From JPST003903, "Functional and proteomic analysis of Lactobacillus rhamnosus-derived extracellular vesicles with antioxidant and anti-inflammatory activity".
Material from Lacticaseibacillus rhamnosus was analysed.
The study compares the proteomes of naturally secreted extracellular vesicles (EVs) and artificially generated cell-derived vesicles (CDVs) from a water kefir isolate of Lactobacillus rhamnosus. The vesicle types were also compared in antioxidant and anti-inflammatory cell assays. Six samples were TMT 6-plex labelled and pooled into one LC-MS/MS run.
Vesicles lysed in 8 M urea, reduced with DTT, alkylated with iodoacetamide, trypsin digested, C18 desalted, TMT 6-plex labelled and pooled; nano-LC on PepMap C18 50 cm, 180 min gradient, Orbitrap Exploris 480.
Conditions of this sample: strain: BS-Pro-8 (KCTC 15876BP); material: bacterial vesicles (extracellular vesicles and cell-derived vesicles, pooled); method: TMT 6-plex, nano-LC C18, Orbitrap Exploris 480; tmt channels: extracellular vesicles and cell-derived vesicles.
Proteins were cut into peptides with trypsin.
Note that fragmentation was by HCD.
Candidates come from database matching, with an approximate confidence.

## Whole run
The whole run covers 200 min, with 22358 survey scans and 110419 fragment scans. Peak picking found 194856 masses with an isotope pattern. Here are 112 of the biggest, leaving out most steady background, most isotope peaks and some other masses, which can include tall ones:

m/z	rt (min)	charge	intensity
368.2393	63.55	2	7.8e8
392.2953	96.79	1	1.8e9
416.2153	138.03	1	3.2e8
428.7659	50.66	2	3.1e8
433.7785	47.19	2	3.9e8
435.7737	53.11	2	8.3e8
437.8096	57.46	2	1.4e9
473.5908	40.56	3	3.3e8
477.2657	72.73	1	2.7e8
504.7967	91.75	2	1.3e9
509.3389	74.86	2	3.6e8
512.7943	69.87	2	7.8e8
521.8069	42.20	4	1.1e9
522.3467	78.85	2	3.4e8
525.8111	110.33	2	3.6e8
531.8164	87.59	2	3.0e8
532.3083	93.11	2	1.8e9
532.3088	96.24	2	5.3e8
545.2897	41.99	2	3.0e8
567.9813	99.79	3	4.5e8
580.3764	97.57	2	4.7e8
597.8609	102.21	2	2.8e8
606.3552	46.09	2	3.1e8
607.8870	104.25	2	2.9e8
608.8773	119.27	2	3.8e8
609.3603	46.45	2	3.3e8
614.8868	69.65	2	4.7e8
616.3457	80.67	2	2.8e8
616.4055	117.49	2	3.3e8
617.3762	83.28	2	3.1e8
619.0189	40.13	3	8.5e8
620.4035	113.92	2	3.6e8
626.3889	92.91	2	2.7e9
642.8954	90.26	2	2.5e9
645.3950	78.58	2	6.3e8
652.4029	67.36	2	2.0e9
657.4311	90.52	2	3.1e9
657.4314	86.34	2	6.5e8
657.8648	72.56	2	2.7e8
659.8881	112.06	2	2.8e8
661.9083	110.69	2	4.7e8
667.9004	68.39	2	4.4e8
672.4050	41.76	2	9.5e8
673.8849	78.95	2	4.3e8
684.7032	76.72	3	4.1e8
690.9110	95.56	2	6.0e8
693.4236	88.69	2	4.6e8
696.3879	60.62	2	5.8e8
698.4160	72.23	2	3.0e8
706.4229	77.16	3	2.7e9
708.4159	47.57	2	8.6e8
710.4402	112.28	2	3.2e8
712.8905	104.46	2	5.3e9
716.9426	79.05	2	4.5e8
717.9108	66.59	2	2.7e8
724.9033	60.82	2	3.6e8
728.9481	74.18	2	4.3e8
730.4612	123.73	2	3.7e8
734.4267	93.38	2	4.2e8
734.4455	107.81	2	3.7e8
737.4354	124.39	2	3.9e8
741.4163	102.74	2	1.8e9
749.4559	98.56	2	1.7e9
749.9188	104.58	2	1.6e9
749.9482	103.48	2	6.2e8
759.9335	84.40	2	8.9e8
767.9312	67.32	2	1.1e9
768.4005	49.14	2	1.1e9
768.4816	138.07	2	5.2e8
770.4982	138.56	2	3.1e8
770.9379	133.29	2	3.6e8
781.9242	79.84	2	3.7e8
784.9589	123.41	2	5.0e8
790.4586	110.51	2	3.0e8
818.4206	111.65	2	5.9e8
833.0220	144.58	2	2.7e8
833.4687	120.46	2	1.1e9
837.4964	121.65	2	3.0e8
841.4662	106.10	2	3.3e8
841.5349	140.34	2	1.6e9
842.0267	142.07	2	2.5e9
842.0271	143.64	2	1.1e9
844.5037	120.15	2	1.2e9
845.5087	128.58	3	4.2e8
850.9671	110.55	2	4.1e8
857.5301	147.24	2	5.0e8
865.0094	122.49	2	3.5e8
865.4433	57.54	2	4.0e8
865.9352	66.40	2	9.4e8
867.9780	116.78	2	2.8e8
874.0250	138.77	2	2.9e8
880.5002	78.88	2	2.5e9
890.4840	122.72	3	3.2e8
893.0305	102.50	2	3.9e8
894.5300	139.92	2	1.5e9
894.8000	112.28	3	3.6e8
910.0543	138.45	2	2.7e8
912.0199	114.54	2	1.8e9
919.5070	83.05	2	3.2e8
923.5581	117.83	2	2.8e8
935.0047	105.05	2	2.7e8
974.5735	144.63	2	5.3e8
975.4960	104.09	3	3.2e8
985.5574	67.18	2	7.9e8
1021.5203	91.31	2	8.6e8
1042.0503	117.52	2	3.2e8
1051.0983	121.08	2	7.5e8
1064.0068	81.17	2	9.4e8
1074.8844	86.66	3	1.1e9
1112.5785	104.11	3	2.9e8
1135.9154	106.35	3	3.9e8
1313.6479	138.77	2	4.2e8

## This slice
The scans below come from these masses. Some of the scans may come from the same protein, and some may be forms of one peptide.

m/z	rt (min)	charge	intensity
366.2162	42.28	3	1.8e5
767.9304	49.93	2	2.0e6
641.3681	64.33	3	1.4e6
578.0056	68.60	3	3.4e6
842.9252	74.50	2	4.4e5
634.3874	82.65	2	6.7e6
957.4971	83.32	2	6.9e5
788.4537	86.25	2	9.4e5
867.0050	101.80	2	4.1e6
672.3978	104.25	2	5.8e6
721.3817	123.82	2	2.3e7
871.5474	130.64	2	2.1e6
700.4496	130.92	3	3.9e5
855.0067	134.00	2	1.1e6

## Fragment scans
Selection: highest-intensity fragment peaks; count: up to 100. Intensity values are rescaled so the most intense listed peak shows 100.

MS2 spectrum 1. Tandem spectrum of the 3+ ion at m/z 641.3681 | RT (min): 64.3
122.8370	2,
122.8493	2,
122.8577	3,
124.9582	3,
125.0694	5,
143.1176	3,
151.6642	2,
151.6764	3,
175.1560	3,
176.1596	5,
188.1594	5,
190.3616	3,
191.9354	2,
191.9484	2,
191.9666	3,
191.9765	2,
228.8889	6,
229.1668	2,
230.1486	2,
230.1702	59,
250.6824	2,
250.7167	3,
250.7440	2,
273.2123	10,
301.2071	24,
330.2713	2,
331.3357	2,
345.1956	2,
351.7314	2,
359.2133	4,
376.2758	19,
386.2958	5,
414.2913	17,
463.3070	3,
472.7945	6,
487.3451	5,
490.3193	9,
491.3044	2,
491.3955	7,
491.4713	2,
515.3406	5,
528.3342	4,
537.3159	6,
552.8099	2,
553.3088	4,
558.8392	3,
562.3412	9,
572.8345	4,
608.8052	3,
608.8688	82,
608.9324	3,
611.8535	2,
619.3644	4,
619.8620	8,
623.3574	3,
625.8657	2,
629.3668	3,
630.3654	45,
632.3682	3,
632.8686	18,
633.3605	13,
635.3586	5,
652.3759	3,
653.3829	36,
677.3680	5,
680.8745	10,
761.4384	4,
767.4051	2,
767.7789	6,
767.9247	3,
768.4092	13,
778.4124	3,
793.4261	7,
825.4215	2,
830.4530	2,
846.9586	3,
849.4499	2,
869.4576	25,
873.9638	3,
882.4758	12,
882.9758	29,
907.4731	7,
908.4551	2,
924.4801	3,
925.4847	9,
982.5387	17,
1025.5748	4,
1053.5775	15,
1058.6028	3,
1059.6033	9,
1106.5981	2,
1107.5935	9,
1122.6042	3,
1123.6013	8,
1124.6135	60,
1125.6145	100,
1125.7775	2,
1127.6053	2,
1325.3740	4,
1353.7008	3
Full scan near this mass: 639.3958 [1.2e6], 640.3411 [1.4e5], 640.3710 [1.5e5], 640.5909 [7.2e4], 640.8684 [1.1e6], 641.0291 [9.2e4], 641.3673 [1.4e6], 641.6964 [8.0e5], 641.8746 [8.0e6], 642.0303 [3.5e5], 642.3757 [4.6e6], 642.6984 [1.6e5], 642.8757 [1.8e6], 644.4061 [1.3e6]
Peak identities:
m/z 376.2758: y1
m/z 562.3412: y3
m/z 677.3680: y4
m/z 778.4124: y5
m/z 849.4499: y6
m/z 345.1956: b1
m/z 351.7314: b2(2+)
m/z 472.7945: b4(2+)
m/z 537.3159: b5(2+)
m/z 572.8345: b6(2+)
m/z 623.3574: b7(2+)
m/z 680.8745: b8(2+)
m/z 635.3586: parent-18(3+)
m/z 230.1702: cleaved tag
Matches:
1. [+229.1629]-DK[+229.1629]IEEATDGEK[+229.1629] (prob. 0.90)
From: DNA-binding response regulator (BWR10_01225, A0A2A5L5B0)
Apparently also in the isolation window: [+229.1629]-ALTDYNK[+229.1629]/2 at m/z 641.87, with b2 414.2913, y2 490.3193, b3 515.3406, b4 630.3654, y3 653.3829, y4 768.4092, b5 793.4261, y5 869.4576, b6 907.4731, y6 982.5387

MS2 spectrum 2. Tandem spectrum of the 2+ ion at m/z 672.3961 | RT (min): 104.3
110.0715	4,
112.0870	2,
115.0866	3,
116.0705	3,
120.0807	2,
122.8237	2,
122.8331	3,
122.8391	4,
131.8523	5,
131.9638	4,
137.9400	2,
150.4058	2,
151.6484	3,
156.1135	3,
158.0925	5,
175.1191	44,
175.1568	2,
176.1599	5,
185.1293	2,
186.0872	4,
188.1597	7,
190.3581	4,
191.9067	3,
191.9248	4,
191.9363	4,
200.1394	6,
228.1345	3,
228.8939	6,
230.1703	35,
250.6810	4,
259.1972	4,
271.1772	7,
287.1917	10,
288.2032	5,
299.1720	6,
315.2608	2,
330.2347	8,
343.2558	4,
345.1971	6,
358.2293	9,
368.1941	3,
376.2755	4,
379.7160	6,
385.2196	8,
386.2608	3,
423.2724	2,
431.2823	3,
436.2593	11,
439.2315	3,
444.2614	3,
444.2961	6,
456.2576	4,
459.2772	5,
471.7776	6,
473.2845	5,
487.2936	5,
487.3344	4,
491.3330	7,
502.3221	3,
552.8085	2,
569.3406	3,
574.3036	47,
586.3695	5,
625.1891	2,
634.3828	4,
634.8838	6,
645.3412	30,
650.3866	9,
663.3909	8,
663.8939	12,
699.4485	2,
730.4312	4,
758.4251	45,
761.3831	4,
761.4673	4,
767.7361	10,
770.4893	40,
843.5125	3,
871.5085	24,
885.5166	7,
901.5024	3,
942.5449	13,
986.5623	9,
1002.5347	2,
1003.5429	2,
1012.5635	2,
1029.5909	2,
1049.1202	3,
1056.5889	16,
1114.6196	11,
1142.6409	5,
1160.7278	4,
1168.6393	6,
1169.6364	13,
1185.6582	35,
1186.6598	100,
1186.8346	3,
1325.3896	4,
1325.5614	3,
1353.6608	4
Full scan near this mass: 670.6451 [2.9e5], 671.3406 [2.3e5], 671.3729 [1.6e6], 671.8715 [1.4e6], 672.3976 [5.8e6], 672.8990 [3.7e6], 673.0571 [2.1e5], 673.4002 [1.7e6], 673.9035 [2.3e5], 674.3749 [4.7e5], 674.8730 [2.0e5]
Peak identities:
m/z 175.1191: y1
m/z 288.2032: y2
m/z 473.2845: y4
m/z 586.3695: y5
m/z 699.4485: y6
m/z 770.4893: y7
m/z 885.5166: y8
m/z 986.5623: y9
m/z 287.1917: b1
m/z 358.2293: b2
m/z 459.2772: b3
m/z 574.3036: b4
m/z 645.3412: b5
m/z 758.4251: b6
m/z 871.5085: b7
m/z 942.5449: b8
m/z 1056.5889: b9
m/z 158.0925: y1-17
m/z 271.1772: y2-17
m/z 385.2196: y3-17
m/z 456.2576: y4-17
m/z 569.3406: y5-17
m/z 259.1972: a1
m/z 330.2347: a2
m/z 431.2823: a3
m/z 730.4312: a6
m/z 843.5125: a7
m/z 663.3909: parent-18(2+)
m/z 185.1293: internal AL
m/z 186.0872: internal AN
m/z 200.1394: internal NI-28
m/z 228.1345: internal NI
m/z 299.1720: internal LAN
m/z 112.0870: immonium R-17
m/z 230.1703: cleaved tag
m/z 663.8939: parent-18(2+) M+1
Matches:
1. [+229.1629]-GATDALLANIR (prob. 0.99)
From: Protein-tyrosine-phosphatase (CYJ91_07775, A0AAP8LVQ0)

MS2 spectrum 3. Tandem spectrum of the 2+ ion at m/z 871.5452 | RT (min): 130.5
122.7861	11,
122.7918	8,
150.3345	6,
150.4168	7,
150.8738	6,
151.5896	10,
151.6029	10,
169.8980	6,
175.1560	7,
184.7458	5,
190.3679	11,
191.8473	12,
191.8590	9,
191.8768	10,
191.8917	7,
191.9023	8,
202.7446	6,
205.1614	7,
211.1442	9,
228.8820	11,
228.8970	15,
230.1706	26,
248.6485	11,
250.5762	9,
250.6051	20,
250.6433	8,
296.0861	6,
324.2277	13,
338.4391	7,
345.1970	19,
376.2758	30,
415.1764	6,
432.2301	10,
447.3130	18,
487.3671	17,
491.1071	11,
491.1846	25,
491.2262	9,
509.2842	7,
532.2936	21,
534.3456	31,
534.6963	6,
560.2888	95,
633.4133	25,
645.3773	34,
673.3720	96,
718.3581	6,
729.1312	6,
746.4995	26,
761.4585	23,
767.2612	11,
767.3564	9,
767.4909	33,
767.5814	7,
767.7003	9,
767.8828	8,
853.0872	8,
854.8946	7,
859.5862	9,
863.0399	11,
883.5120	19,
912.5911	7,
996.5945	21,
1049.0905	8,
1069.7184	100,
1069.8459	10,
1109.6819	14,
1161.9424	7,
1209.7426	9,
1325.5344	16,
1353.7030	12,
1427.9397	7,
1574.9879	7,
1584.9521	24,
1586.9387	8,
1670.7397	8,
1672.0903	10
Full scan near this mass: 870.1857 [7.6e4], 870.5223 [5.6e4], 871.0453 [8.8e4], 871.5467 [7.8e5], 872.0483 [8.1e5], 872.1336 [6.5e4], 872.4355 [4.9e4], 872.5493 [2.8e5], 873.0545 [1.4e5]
Peak identities:
m/z 376.2758: y1
m/z 447.3130: y2
m/z 534.3456: y3
m/z 633.4133: y4
m/z 746.4995: y5
m/z 859.5862: y6
m/z 1069.7184: y8
m/z 345.1970: b1
m/z 432.2301: b2
m/z 560.2888: b3
m/z 673.3720: b4
m/z 883.5120: b6
m/z 996.5945: b7
m/z 1109.6819: b8
m/z 532.2936: a3
m/z 645.3773: a4
m/z 863.0399: parent-17(2+)
m/z 211.1442: internal IP
m/z 324.2277: internal IPI
m/z 230.1706: cleaved tag
Matches:
1. [+229.1629]-DSQIPIIIVSAK[+229.1629] (prob. 0.99)
From: DNA-binding response regulator (BWR10_01225, A0A2A5L5B0)

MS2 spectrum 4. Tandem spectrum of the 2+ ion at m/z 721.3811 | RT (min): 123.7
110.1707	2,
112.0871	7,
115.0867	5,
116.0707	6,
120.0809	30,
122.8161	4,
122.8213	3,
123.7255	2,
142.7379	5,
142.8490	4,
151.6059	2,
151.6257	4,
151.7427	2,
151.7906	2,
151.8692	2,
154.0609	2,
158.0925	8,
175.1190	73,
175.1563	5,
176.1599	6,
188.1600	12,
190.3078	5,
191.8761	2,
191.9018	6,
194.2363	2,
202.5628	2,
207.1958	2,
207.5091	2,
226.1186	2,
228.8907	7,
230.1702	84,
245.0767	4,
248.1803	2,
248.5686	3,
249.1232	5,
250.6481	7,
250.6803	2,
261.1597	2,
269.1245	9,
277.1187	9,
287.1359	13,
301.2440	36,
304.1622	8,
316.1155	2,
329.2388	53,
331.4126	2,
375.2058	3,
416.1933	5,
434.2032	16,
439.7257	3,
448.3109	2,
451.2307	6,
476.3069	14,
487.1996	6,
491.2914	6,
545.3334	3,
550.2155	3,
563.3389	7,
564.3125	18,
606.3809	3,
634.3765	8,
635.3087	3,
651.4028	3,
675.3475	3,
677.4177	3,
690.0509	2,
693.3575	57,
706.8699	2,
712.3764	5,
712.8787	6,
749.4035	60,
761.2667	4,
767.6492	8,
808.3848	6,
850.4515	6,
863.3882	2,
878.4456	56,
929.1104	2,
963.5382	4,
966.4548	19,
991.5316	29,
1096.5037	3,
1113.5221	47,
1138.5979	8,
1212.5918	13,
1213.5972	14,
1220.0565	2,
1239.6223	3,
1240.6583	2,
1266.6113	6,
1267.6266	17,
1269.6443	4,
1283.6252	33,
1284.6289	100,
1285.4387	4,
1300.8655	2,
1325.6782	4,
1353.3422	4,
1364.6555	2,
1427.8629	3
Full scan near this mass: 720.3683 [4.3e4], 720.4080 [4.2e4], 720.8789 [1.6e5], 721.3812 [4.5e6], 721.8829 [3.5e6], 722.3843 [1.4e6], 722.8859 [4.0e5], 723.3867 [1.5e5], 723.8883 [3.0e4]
Peak identities:
m/z 175.1190: y1
m/z 304.1622: y2
m/z 451.2307: y3
m/z 564.3125: y4
m/z 693.3575: y5
m/z 808.3848: y6
m/z 966.4548: y8
m/z 1113.5221: y9
m/z 329.2388: b1
m/z 476.3069: b2
m/z 563.3389: b3
m/z 634.3765: b4
m/z 749.4035: b5
m/z 878.4456: b6
m/z 991.5316: b7
m/z 1138.5979: b8
m/z 158.0925: y1-17
m/z 287.1359: y2-17
m/z 434.2032: y3-17
m/z 675.3475: y5-18
m/z 1096.5037: y9-17
m/z 545.3334: b3-18
m/z 301.2440: a1
m/z 448.3109: a2
m/z 606.3809: a4
m/z 850.4515: a6
m/z 963.5382: a7
m/z 712.3764: parent-18(2+)
m/z 245.0767: internal DE
m/z 249.1232: internal FE-28
m/z 261.1597: internal IF
m/z 277.1187: internal FE
m/z 316.1155: internal ADE
m/z 112.0871: immonium R-17
m/z 120.0809: immonium F
m/z 230.1702: cleaved tag
m/z 712.8787: parent-18(2+) M+1
Matches:
1. [+229.1629]-VFSADEIFER (prob. 0.99)
From: DNA-binding response regulator (BWR10_01225, A0A2A5L5B0)

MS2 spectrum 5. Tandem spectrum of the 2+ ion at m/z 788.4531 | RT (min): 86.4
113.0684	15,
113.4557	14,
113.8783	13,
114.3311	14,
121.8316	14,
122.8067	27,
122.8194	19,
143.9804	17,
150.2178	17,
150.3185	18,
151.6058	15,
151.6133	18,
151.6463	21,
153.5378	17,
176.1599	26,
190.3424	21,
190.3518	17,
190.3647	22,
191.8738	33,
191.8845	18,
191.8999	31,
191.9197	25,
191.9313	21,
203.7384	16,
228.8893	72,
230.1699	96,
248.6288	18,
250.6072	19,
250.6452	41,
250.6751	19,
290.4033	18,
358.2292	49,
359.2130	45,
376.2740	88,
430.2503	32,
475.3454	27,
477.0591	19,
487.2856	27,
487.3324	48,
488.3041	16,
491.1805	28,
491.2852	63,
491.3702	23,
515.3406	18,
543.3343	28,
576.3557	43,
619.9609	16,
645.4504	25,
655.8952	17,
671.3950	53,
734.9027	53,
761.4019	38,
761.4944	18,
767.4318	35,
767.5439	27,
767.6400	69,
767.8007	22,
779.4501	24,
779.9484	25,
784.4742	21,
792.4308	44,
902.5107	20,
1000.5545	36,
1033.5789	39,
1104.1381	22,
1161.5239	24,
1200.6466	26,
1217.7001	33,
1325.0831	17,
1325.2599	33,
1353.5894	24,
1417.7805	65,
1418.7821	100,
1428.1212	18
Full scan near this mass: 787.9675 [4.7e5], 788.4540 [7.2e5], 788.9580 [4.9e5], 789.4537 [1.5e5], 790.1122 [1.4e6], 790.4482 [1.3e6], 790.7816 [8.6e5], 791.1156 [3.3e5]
Peak identities:
m/z 376.2740: y1
m/z 576.3557: y3
m/z 792.4308: y5
m/z 1033.5789: y7
m/z 1217.7001: y9
m/z 359.2130: b1
m/z 430.2503: b2
m/z 543.3343: b3
m/z 671.3950: b4
m/z 784.4742: b5
m/z 1000.5545: b7
m/z 1200.6466: b9
m/z 515.3406: a3
m/z 779.4501: parent-18(2+)
m/z 779.9484: parent-17(2+)
m/z 230.1699: cleaved tag
Matches:
1. [+229.1629]-EALQLTDAEK[+229.1629] (prob. 0.99)
From: Protein-tyrosine-phosphatase (CYJ91_07775, A0AAP8LVQ0)

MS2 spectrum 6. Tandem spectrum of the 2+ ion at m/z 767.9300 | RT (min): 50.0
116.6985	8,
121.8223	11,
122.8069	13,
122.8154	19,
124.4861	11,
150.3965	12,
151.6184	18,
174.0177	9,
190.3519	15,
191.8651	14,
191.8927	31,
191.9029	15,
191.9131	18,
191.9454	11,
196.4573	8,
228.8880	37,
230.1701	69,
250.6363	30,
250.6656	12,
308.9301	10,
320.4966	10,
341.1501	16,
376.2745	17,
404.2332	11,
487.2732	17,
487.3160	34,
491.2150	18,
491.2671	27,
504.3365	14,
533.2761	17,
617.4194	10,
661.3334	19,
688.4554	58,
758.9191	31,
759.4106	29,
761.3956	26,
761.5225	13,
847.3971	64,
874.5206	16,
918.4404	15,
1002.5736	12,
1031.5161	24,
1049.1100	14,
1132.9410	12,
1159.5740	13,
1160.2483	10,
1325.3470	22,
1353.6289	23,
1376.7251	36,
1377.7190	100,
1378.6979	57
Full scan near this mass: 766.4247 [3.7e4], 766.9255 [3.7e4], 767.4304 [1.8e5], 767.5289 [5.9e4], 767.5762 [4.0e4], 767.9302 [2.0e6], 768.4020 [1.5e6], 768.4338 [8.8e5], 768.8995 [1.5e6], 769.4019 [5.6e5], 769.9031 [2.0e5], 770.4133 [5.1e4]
Peak identities:
m/z 376.2745: y1
m/z 504.3365: y2
m/z 617.4194: y3
m/z 688.4554: y4
m/z 874.5206: y6
m/z 1002.5736: y7
m/z 404.2332: b2
m/z 533.2761: b3
m/z 661.3334: b4
m/z 847.3971: b6
m/z 918.4404: b7
m/z 1031.5161: b8
m/z 1159.5740: b9
m/z 758.9191: parent-18(2+)
m/z 759.4106: parent-17(2+)
m/z 230.1701: cleaved tag
Matches:
1. [+229.1629]-SSEQADALQK[+229.1629] (prob. 0.99)
From: Protein-tyrosine-phosphatase (CYJ91_07775, A0AAP8LVQ0)

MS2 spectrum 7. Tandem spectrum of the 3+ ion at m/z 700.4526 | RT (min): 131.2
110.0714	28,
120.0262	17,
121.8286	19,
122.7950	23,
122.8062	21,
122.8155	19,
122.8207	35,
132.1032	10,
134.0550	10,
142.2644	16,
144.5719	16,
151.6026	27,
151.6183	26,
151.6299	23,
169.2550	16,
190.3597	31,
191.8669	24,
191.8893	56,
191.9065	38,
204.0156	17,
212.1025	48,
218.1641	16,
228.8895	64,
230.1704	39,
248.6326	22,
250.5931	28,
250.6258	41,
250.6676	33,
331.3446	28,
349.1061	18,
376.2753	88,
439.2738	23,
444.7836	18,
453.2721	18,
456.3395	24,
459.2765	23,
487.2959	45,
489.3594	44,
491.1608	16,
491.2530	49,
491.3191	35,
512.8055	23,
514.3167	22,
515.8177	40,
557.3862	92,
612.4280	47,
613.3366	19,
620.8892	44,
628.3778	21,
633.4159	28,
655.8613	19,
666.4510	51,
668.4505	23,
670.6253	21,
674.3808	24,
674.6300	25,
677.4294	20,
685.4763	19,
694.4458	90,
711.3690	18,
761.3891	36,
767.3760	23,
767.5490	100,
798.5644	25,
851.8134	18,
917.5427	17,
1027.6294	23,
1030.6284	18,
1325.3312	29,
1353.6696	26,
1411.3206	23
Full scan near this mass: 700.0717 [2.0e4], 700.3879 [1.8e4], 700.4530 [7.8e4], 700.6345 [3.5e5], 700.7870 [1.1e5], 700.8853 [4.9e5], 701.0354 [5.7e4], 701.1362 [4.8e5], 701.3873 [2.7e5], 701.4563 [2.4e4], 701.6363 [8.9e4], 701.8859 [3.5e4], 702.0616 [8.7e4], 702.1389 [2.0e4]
Relative to scan 3, the neutral mass is about 357.26 Da heavier. Shared peaks include scan 3's y1 and y4. Shifted by that mass: that scan's b3 to 917.5427 (b4 here), b4 to 1030.6284 (b5 here).
Peak identities:
m/z 376.2753: y1
m/z 633.4159: y4
m/z 917.5427: b4
m/z 459.2765: b4(2+)
m/z 1030.6284: b5
m/z 515.8177: b5(2+)
m/z 620.8892: b7(2+)
m/z 677.4294: b8(2+)
m/z 694.4458: parent-18(3+)
m/z 230.1704: cleaved tag
Matches:
1. [+229.1629]-K[+229.1629]DSQIPIIIVSAK[+229.1629] (prob. 0.99)
From: DNA-binding response regulator (BWR10_01225, A0A2A5L5B0)

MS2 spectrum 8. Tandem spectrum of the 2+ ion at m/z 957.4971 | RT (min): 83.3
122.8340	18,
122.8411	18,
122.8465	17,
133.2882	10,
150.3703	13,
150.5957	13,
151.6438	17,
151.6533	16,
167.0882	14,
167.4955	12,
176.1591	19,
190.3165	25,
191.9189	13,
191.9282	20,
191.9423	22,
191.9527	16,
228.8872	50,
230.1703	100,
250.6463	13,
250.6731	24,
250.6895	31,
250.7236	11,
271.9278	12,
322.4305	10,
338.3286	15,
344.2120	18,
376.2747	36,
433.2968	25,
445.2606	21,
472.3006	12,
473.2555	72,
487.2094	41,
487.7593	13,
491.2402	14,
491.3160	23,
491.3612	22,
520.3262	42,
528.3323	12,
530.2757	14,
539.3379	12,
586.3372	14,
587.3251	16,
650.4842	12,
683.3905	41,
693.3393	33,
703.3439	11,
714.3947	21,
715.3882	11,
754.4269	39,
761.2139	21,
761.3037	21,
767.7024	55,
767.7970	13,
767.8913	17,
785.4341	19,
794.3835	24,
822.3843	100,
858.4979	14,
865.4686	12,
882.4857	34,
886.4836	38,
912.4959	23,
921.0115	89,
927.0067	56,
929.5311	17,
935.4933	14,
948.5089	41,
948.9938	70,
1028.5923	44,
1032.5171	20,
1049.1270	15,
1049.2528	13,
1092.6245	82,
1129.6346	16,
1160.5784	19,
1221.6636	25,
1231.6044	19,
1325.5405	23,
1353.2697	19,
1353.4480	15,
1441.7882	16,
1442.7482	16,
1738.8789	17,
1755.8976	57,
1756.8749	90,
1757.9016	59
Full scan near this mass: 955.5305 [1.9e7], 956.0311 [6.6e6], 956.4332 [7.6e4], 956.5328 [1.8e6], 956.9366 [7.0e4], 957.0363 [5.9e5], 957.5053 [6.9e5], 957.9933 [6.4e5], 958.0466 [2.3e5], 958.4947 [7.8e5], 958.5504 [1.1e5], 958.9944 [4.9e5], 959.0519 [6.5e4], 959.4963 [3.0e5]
Peak identities:
m/z 376.2747: y1
m/z 433.2968: y2
m/z 520.3262: y3
m/z 683.3905: y4
m/z 754.4269: y5
m/z 882.4857: y6
m/z 1092.6245: y8
m/z 1221.6636: y9
m/z 344.2120: b1
m/z 473.2555: b2
m/z 530.2757: b3
m/z 693.3393: b4
m/z 822.3843: b5
m/z 1032.5171: b7
m/z 1160.5784: b8
m/z 1231.6044: b9
m/z 445.2606: a2
m/z 794.3835: a5
m/z 948.9938: parent-17(2+)
m/z 230.1703: cleaved tag
Matches:
1. [+229.1629]-NEGYEPIQAYSGK[+229.1629] (prob. 0.90)
From: DNA-binding response regulator (BWR10_01225, A0A2A5L5B0)

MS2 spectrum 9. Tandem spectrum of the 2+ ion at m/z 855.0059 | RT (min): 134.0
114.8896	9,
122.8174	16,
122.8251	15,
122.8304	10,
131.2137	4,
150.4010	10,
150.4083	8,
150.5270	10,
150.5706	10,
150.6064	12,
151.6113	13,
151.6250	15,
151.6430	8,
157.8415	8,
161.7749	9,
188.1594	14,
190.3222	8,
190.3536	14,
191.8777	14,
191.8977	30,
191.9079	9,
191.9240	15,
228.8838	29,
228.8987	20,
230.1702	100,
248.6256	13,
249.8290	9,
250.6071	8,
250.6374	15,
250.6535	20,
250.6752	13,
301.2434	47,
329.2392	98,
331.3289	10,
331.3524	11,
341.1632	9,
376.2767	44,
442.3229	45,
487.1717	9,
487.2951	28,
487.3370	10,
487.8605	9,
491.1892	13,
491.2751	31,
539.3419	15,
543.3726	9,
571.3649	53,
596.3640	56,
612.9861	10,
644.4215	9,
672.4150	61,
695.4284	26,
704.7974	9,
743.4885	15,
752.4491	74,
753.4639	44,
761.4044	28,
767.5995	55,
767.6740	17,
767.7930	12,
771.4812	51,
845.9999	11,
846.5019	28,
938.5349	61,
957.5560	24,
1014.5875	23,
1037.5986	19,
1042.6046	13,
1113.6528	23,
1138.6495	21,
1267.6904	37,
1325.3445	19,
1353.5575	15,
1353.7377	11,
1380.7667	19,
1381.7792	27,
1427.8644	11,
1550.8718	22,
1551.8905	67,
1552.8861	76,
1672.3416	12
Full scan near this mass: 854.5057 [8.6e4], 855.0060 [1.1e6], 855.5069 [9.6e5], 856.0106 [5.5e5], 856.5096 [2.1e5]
Peak identities:
m/z 376.2767: y1
m/z 539.3419: y2
m/z 596.3640: y3
m/z 695.4284: y4
m/z 752.4491: y5
m/z 938.5349: y6
m/z 1037.5986: y7
m/z 1138.6495: y8
m/z 1267.6904: y9
m/z 1380.7667: y10
m/z 329.2392: b1
m/z 442.3229: b2
m/z 571.3649: b3
m/z 672.4150: b4
m/z 771.4812: b5
m/z 957.5560: b6
m/z 1014.5875: b7
m/z 1113.6528: b8
m/z 753.4639: b5-18
m/z 301.2434: a1
m/z 543.3726: a3
m/z 644.4215: a4
m/z 743.4885: a5
m/z 845.9999: parent-18(2+)
m/z 846.5019: parent-17(2+)
m/z 230.1702: cleaved tag
m/z 1381.7792: y10 M+1
Matches:
1. [+229.1629]-VIETVWGVGYK[+229.1629] (prob. 0.99)
From: DNA-binding response regulator (BWR10_01225, A0A2A5L5B0)

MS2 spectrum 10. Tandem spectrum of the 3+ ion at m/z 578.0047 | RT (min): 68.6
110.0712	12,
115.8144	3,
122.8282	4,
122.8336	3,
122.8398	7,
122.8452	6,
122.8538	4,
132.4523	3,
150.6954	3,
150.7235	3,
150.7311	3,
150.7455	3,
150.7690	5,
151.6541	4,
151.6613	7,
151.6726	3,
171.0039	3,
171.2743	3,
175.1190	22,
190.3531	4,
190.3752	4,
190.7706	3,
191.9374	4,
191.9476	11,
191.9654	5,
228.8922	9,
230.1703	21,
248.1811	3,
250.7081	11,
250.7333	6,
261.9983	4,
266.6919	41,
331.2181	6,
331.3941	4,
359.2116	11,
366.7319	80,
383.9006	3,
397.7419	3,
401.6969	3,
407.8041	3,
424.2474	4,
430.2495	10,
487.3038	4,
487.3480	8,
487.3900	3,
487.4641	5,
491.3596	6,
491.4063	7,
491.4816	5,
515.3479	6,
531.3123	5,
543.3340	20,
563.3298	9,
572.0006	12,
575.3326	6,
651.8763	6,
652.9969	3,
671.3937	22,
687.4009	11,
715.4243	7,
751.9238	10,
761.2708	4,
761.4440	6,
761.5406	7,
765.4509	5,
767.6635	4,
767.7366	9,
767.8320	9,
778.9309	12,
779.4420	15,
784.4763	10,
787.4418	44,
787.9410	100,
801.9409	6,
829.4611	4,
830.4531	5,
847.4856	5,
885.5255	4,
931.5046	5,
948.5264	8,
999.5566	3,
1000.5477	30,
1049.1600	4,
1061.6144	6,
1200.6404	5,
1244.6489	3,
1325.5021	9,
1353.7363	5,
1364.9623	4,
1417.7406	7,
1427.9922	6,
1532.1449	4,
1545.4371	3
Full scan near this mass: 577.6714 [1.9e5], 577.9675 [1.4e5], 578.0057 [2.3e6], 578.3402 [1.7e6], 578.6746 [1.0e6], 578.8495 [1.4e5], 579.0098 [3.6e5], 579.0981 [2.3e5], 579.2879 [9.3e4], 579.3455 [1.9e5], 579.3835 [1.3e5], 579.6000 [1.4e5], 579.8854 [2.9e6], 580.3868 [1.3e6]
Compared with scan 5, the neutral mass is about 156.10 Da heavier. Recurring here: that scan's b1, b2, b3, b4, b5, b7 and b9. Moved by the same mass: scan 5's y5 to 948.5264 (y6 here).
Peak identities:
m/z 175.1190: y1
m/z 266.6919: y2(2+)
m/z 331.2181: y3(2+)
m/z 366.7319: y4(2+)
m/z 847.4856: y5
m/z 424.2474: y5(2+)
m/z 948.5264: y6
m/z 1061.6144: y7
m/z 531.3123: y7(2+)
m/z 651.8763: y9(2+)
m/z 687.4009: y10(2+)
m/z 359.2116: b1
m/z 430.2495: b2
m/z 543.3340: b3
m/z 671.3937: b4
m/z 784.4763: b5
m/z 885.5255: b6
m/z 1000.5477: b7
m/z 1200.6404: b9
m/z 779.4420: b10(2+)
m/z 715.4243: y4-17
m/z 830.4531: y5-17
m/z 931.5046: y6-17
m/z 572.0006: parent-18(3+)
m/z 487.3038: internal EK[+229.1629]
m/z 230.1703: cleaved tag
Matches:
1. [+229.1629]-EALQLTDAEK[+229.1629]R (prob. 0.99)
From: Protein-tyrosine-phosphatase (CYJ91_07775, A0AAP8LVQ0)

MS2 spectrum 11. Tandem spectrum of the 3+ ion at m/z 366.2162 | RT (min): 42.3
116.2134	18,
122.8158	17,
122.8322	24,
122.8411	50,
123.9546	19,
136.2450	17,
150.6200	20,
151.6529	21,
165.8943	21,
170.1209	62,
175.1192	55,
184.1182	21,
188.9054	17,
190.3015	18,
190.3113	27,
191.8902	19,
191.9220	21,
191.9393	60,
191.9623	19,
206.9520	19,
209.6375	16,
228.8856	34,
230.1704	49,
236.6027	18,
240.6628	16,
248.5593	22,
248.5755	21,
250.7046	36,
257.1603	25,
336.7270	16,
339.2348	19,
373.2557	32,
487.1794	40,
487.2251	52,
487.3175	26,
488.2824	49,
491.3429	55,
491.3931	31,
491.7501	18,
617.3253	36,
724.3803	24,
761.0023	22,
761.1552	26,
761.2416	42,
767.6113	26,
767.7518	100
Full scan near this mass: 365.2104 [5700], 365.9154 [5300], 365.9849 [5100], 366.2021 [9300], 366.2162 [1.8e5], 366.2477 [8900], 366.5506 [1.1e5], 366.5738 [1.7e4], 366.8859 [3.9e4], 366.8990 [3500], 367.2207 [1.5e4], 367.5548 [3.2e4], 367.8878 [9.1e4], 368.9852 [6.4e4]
Peak identities:
m/z 175.1192: y1
m/z 373.2557: y3
m/z 488.2824: y4
m/z 617.3253: y5
m/z 184.1182: b1(2+)
m/z 240.6628: b2(2+)
m/z 724.3803: b4
m/z 257.1603: y2-17
m/z 339.2348: a1
m/z 230.1704: cleaved tag
Matches:
1. [+229.1629]-HIEDVVR (prob. 0.75)
2. anything else (prob. 0.25)
From: NADH:ubiquinone reductase (non-electrogenic) (BWR10_11050, A0AAC9LW77), if the peptide is right

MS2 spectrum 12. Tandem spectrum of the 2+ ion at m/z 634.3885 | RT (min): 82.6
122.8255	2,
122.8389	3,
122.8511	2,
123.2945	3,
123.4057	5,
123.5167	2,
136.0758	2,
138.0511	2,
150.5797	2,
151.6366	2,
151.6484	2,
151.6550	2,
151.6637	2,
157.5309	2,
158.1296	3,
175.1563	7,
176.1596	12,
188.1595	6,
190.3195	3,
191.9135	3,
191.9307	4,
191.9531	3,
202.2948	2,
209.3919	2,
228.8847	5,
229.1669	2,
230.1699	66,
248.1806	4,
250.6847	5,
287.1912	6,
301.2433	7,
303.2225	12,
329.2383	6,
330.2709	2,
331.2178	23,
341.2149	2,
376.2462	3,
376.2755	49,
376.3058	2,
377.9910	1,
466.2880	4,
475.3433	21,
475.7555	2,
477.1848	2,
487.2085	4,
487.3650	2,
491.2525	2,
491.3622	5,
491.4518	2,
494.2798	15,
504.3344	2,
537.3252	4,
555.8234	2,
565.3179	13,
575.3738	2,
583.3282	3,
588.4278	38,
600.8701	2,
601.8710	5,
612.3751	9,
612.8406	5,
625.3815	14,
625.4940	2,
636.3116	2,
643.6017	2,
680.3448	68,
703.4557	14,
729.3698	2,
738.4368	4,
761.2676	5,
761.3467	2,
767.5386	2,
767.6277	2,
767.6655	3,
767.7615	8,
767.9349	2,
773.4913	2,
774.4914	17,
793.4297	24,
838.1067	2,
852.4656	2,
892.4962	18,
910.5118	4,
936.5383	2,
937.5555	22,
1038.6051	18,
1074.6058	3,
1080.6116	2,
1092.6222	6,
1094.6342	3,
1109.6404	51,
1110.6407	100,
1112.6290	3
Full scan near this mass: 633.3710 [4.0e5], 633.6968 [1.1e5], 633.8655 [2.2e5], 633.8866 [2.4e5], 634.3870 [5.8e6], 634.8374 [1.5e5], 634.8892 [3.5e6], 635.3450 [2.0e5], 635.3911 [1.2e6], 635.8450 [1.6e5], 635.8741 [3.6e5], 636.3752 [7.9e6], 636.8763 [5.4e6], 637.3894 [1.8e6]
Peak identities:
m/z 376.2755: y1
m/z 475.3433: y2
m/z 588.4278: y3
m/z 703.4557: y4
m/z 774.4914: y5
m/z 937.5555: y6
m/z 331.2178: b1
m/z 494.2798: b2
m/z 565.3179: b3
m/z 680.3448: b4
m/z 793.4297: b5
m/z 892.4962: b6
m/z 303.2225: a1
m/z 466.2880: a2
m/z 537.3252: a3
m/z 625.3815: parent-18(2+)
m/z 136.0758: immonium Y
m/z 230.1699: cleaved tag
Matches:
1. [+229.1629]-TYADIVK[+229.1629] (prob. 0.99)
From: Protein-tyrosine-phosphatase (CYJ91_07775, A0AAP8LVQ0)

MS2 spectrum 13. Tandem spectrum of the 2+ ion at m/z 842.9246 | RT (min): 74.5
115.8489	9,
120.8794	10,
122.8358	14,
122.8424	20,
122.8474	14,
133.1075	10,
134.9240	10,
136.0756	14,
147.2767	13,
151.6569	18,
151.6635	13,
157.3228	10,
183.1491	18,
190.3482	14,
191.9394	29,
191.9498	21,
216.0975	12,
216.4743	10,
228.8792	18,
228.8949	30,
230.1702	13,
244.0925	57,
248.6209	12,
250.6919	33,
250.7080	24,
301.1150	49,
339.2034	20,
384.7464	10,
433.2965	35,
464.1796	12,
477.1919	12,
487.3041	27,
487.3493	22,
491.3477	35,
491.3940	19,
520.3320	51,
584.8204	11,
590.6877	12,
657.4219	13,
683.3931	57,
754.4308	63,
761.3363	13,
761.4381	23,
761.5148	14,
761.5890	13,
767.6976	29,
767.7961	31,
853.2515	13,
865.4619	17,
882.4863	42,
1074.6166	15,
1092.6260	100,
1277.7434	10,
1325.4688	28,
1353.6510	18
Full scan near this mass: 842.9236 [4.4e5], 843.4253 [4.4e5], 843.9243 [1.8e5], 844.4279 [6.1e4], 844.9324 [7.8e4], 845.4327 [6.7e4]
Compared with scan 8, the neutral mass is about 229.14 Da lighter. Shared peaks include that scan's y2, y3, y4, y5, y6 and y8.
Peak identities:
m/z 433.2965: y2
m/z 520.3320: y3
m/z 683.3931: y4
m/z 754.4308: y5
m/z 882.4863: y6
m/z 1092.6260: y8
m/z 244.0925: b2
m/z 301.1150: b3
m/z 464.1796: b4
m/z 865.4619: y6-17
m/z 1074.6166: y8-18
m/z 216.0975: a2
m/z 339.2034: internal PIQ
m/z 136.0756: immonium Y
m/z 230.1702: cleaved tag
Matches:
1. NEGYEPIQAYSGK[+229.1629] (prob. 0.99)
From: DNA-binding response regulator (BWR10_01225, A0A2A5L5B0)

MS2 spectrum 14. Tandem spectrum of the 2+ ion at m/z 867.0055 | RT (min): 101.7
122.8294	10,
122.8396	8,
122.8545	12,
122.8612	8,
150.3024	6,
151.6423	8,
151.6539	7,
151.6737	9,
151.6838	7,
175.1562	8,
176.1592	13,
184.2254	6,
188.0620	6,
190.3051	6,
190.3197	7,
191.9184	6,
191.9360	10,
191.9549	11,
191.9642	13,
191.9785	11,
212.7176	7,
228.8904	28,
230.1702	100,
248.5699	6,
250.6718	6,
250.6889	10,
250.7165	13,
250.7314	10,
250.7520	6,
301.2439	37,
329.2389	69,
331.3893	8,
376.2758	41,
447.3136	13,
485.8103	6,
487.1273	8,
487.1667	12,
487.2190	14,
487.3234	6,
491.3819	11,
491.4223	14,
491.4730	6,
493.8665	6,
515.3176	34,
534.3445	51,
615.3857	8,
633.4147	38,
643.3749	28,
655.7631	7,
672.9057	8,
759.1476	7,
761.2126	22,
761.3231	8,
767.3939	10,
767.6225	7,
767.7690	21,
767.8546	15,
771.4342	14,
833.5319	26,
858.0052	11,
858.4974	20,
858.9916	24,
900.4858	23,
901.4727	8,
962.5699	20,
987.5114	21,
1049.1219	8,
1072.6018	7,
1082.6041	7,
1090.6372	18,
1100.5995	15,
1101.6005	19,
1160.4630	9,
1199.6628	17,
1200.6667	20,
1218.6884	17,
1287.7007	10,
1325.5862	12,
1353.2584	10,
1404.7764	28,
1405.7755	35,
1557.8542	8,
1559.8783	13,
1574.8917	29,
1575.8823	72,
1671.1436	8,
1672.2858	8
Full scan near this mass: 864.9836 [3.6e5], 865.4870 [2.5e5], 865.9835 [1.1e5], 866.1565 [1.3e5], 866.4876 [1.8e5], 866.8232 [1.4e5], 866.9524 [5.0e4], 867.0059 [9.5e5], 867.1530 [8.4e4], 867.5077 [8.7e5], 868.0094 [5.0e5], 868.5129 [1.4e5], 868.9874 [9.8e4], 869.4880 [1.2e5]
Peak identities:
m/z 376.2758: y1
m/z 447.3136: y2
m/z 534.3445: y3
m/z 633.4147: y4
m/z 833.5319: y6
m/z 962.5699: y7
m/z 1090.6372: y8
m/z 1218.6884: y9
m/z 1404.7764: y10
m/z 329.2389: b1
m/z 515.3176: b2
m/z 643.3749: b3
m/z 771.4342: b4
m/z 900.4858: b5
m/z 987.5114: b6
m/z 1100.5995: b7
m/z 1199.6628: b8
m/z 301.2439: a1
m/z 487.3234: a2
m/z 615.3857: a3
m/z 1072.6018: a7
m/z 858.0052: parent-18(2+)
m/z 858.4974: parent-17(2+)
m/z 230.1702: cleaved tag
m/z 858.9916: parent-17(2+) M+1
m/z 1101.6005: b7 M+1
m/z 1200.6667: b8 M+1
m/z 1405.7755: y10 M+1
Matches:
1. [+229.1629]-VWQQESIVSAK[+229.1629] (prob. 0.99)
From: DNA-binding response regulator (BWR10_01225, A0A2A5L5B0)

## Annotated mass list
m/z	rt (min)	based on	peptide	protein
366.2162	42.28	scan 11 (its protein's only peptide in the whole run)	[+229.1629]-HIEDVVR (uncertain)	NADH:ubiquinone reductase (non-electrogenic) (A0AAC9LW77), if the peptide is right (rests on one peptide)
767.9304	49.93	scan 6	[+229.1629]-SSEQADALQK[+229.1629]	Protein-tyrosine-phosphatase (A0AAP8LVQ0)
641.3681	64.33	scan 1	[+229.1629]-DK[+229.1629]IEEATDGEK[+229.1629]	DNA-binding response regulator (A0A2A5L5B0)
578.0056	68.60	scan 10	[+229.1629]-EALQLTDAEK[+229.1629]R	Protein-tyrosine-phosphatase (A0AAP8LVQ0)
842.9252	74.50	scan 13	NEGYEPIQAYSGK[+229.1629]	DNA-binding response regulator (A0A2A5L5B0)
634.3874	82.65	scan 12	[+229.1629]-TYADIVK[+229.1629]	Protein-tyrosine-phosphatase (A0AAP8LVQ0)
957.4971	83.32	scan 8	[+229.1629]-NEGYEPIQAYSGK[+229.1629]	DNA-binding response regulator (A0A2A5L5B0)
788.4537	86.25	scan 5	[+229.1629]-EALQLTDAEK[+229.1629]	Protein-tyrosine-phosphatase (A0AAP8LVQ0)
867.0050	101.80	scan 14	[+229.1629]-VWQQESIVSAK[+229.1629]	DNA-binding response regulator (A0A2A5L5B0)
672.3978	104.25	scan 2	[+229.1629]-GATDALLANIR	Protein-tyrosine-phosphatase (A0AAP8LVQ0)
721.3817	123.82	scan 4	[+229.1629]-VFSADEIFER	DNA-binding response regulator (A0A2A5L5B0)
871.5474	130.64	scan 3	[+229.1629]-DSQIPIIIVSAK[+229.1629]	DNA-binding response regulator (A0A2A5L5B0)
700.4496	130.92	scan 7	[+229.1629]-K[+229.1629]DSQIPIIIVSAK[+229.1629]	DNA-binding response regulator (A0A2A5L5B0)
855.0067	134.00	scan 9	[+229.1629]-VIETVWGVGYK[+229.1629]	DNA-binding response regulator (A0A2A5L5B0)

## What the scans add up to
- Scans 1, 3, 4, 7, 8, 9, 13 and 14: 7 peptides of DNA-binding response regulator (BWR10_01225, A0A2A5L5B0). These scans cover residues 22-34, 69-81, 173-193 and 204-225 of its 228 residues.
- Scans 2, 5, 6, 10 and 12: 5 peptides of Protein-tyrosine-phosphatase (CYJ91_07775, A0AAP8LVQ0). These scans cover residues 93-102, 118-124, 204-214 and 244-254 of its 262 residues.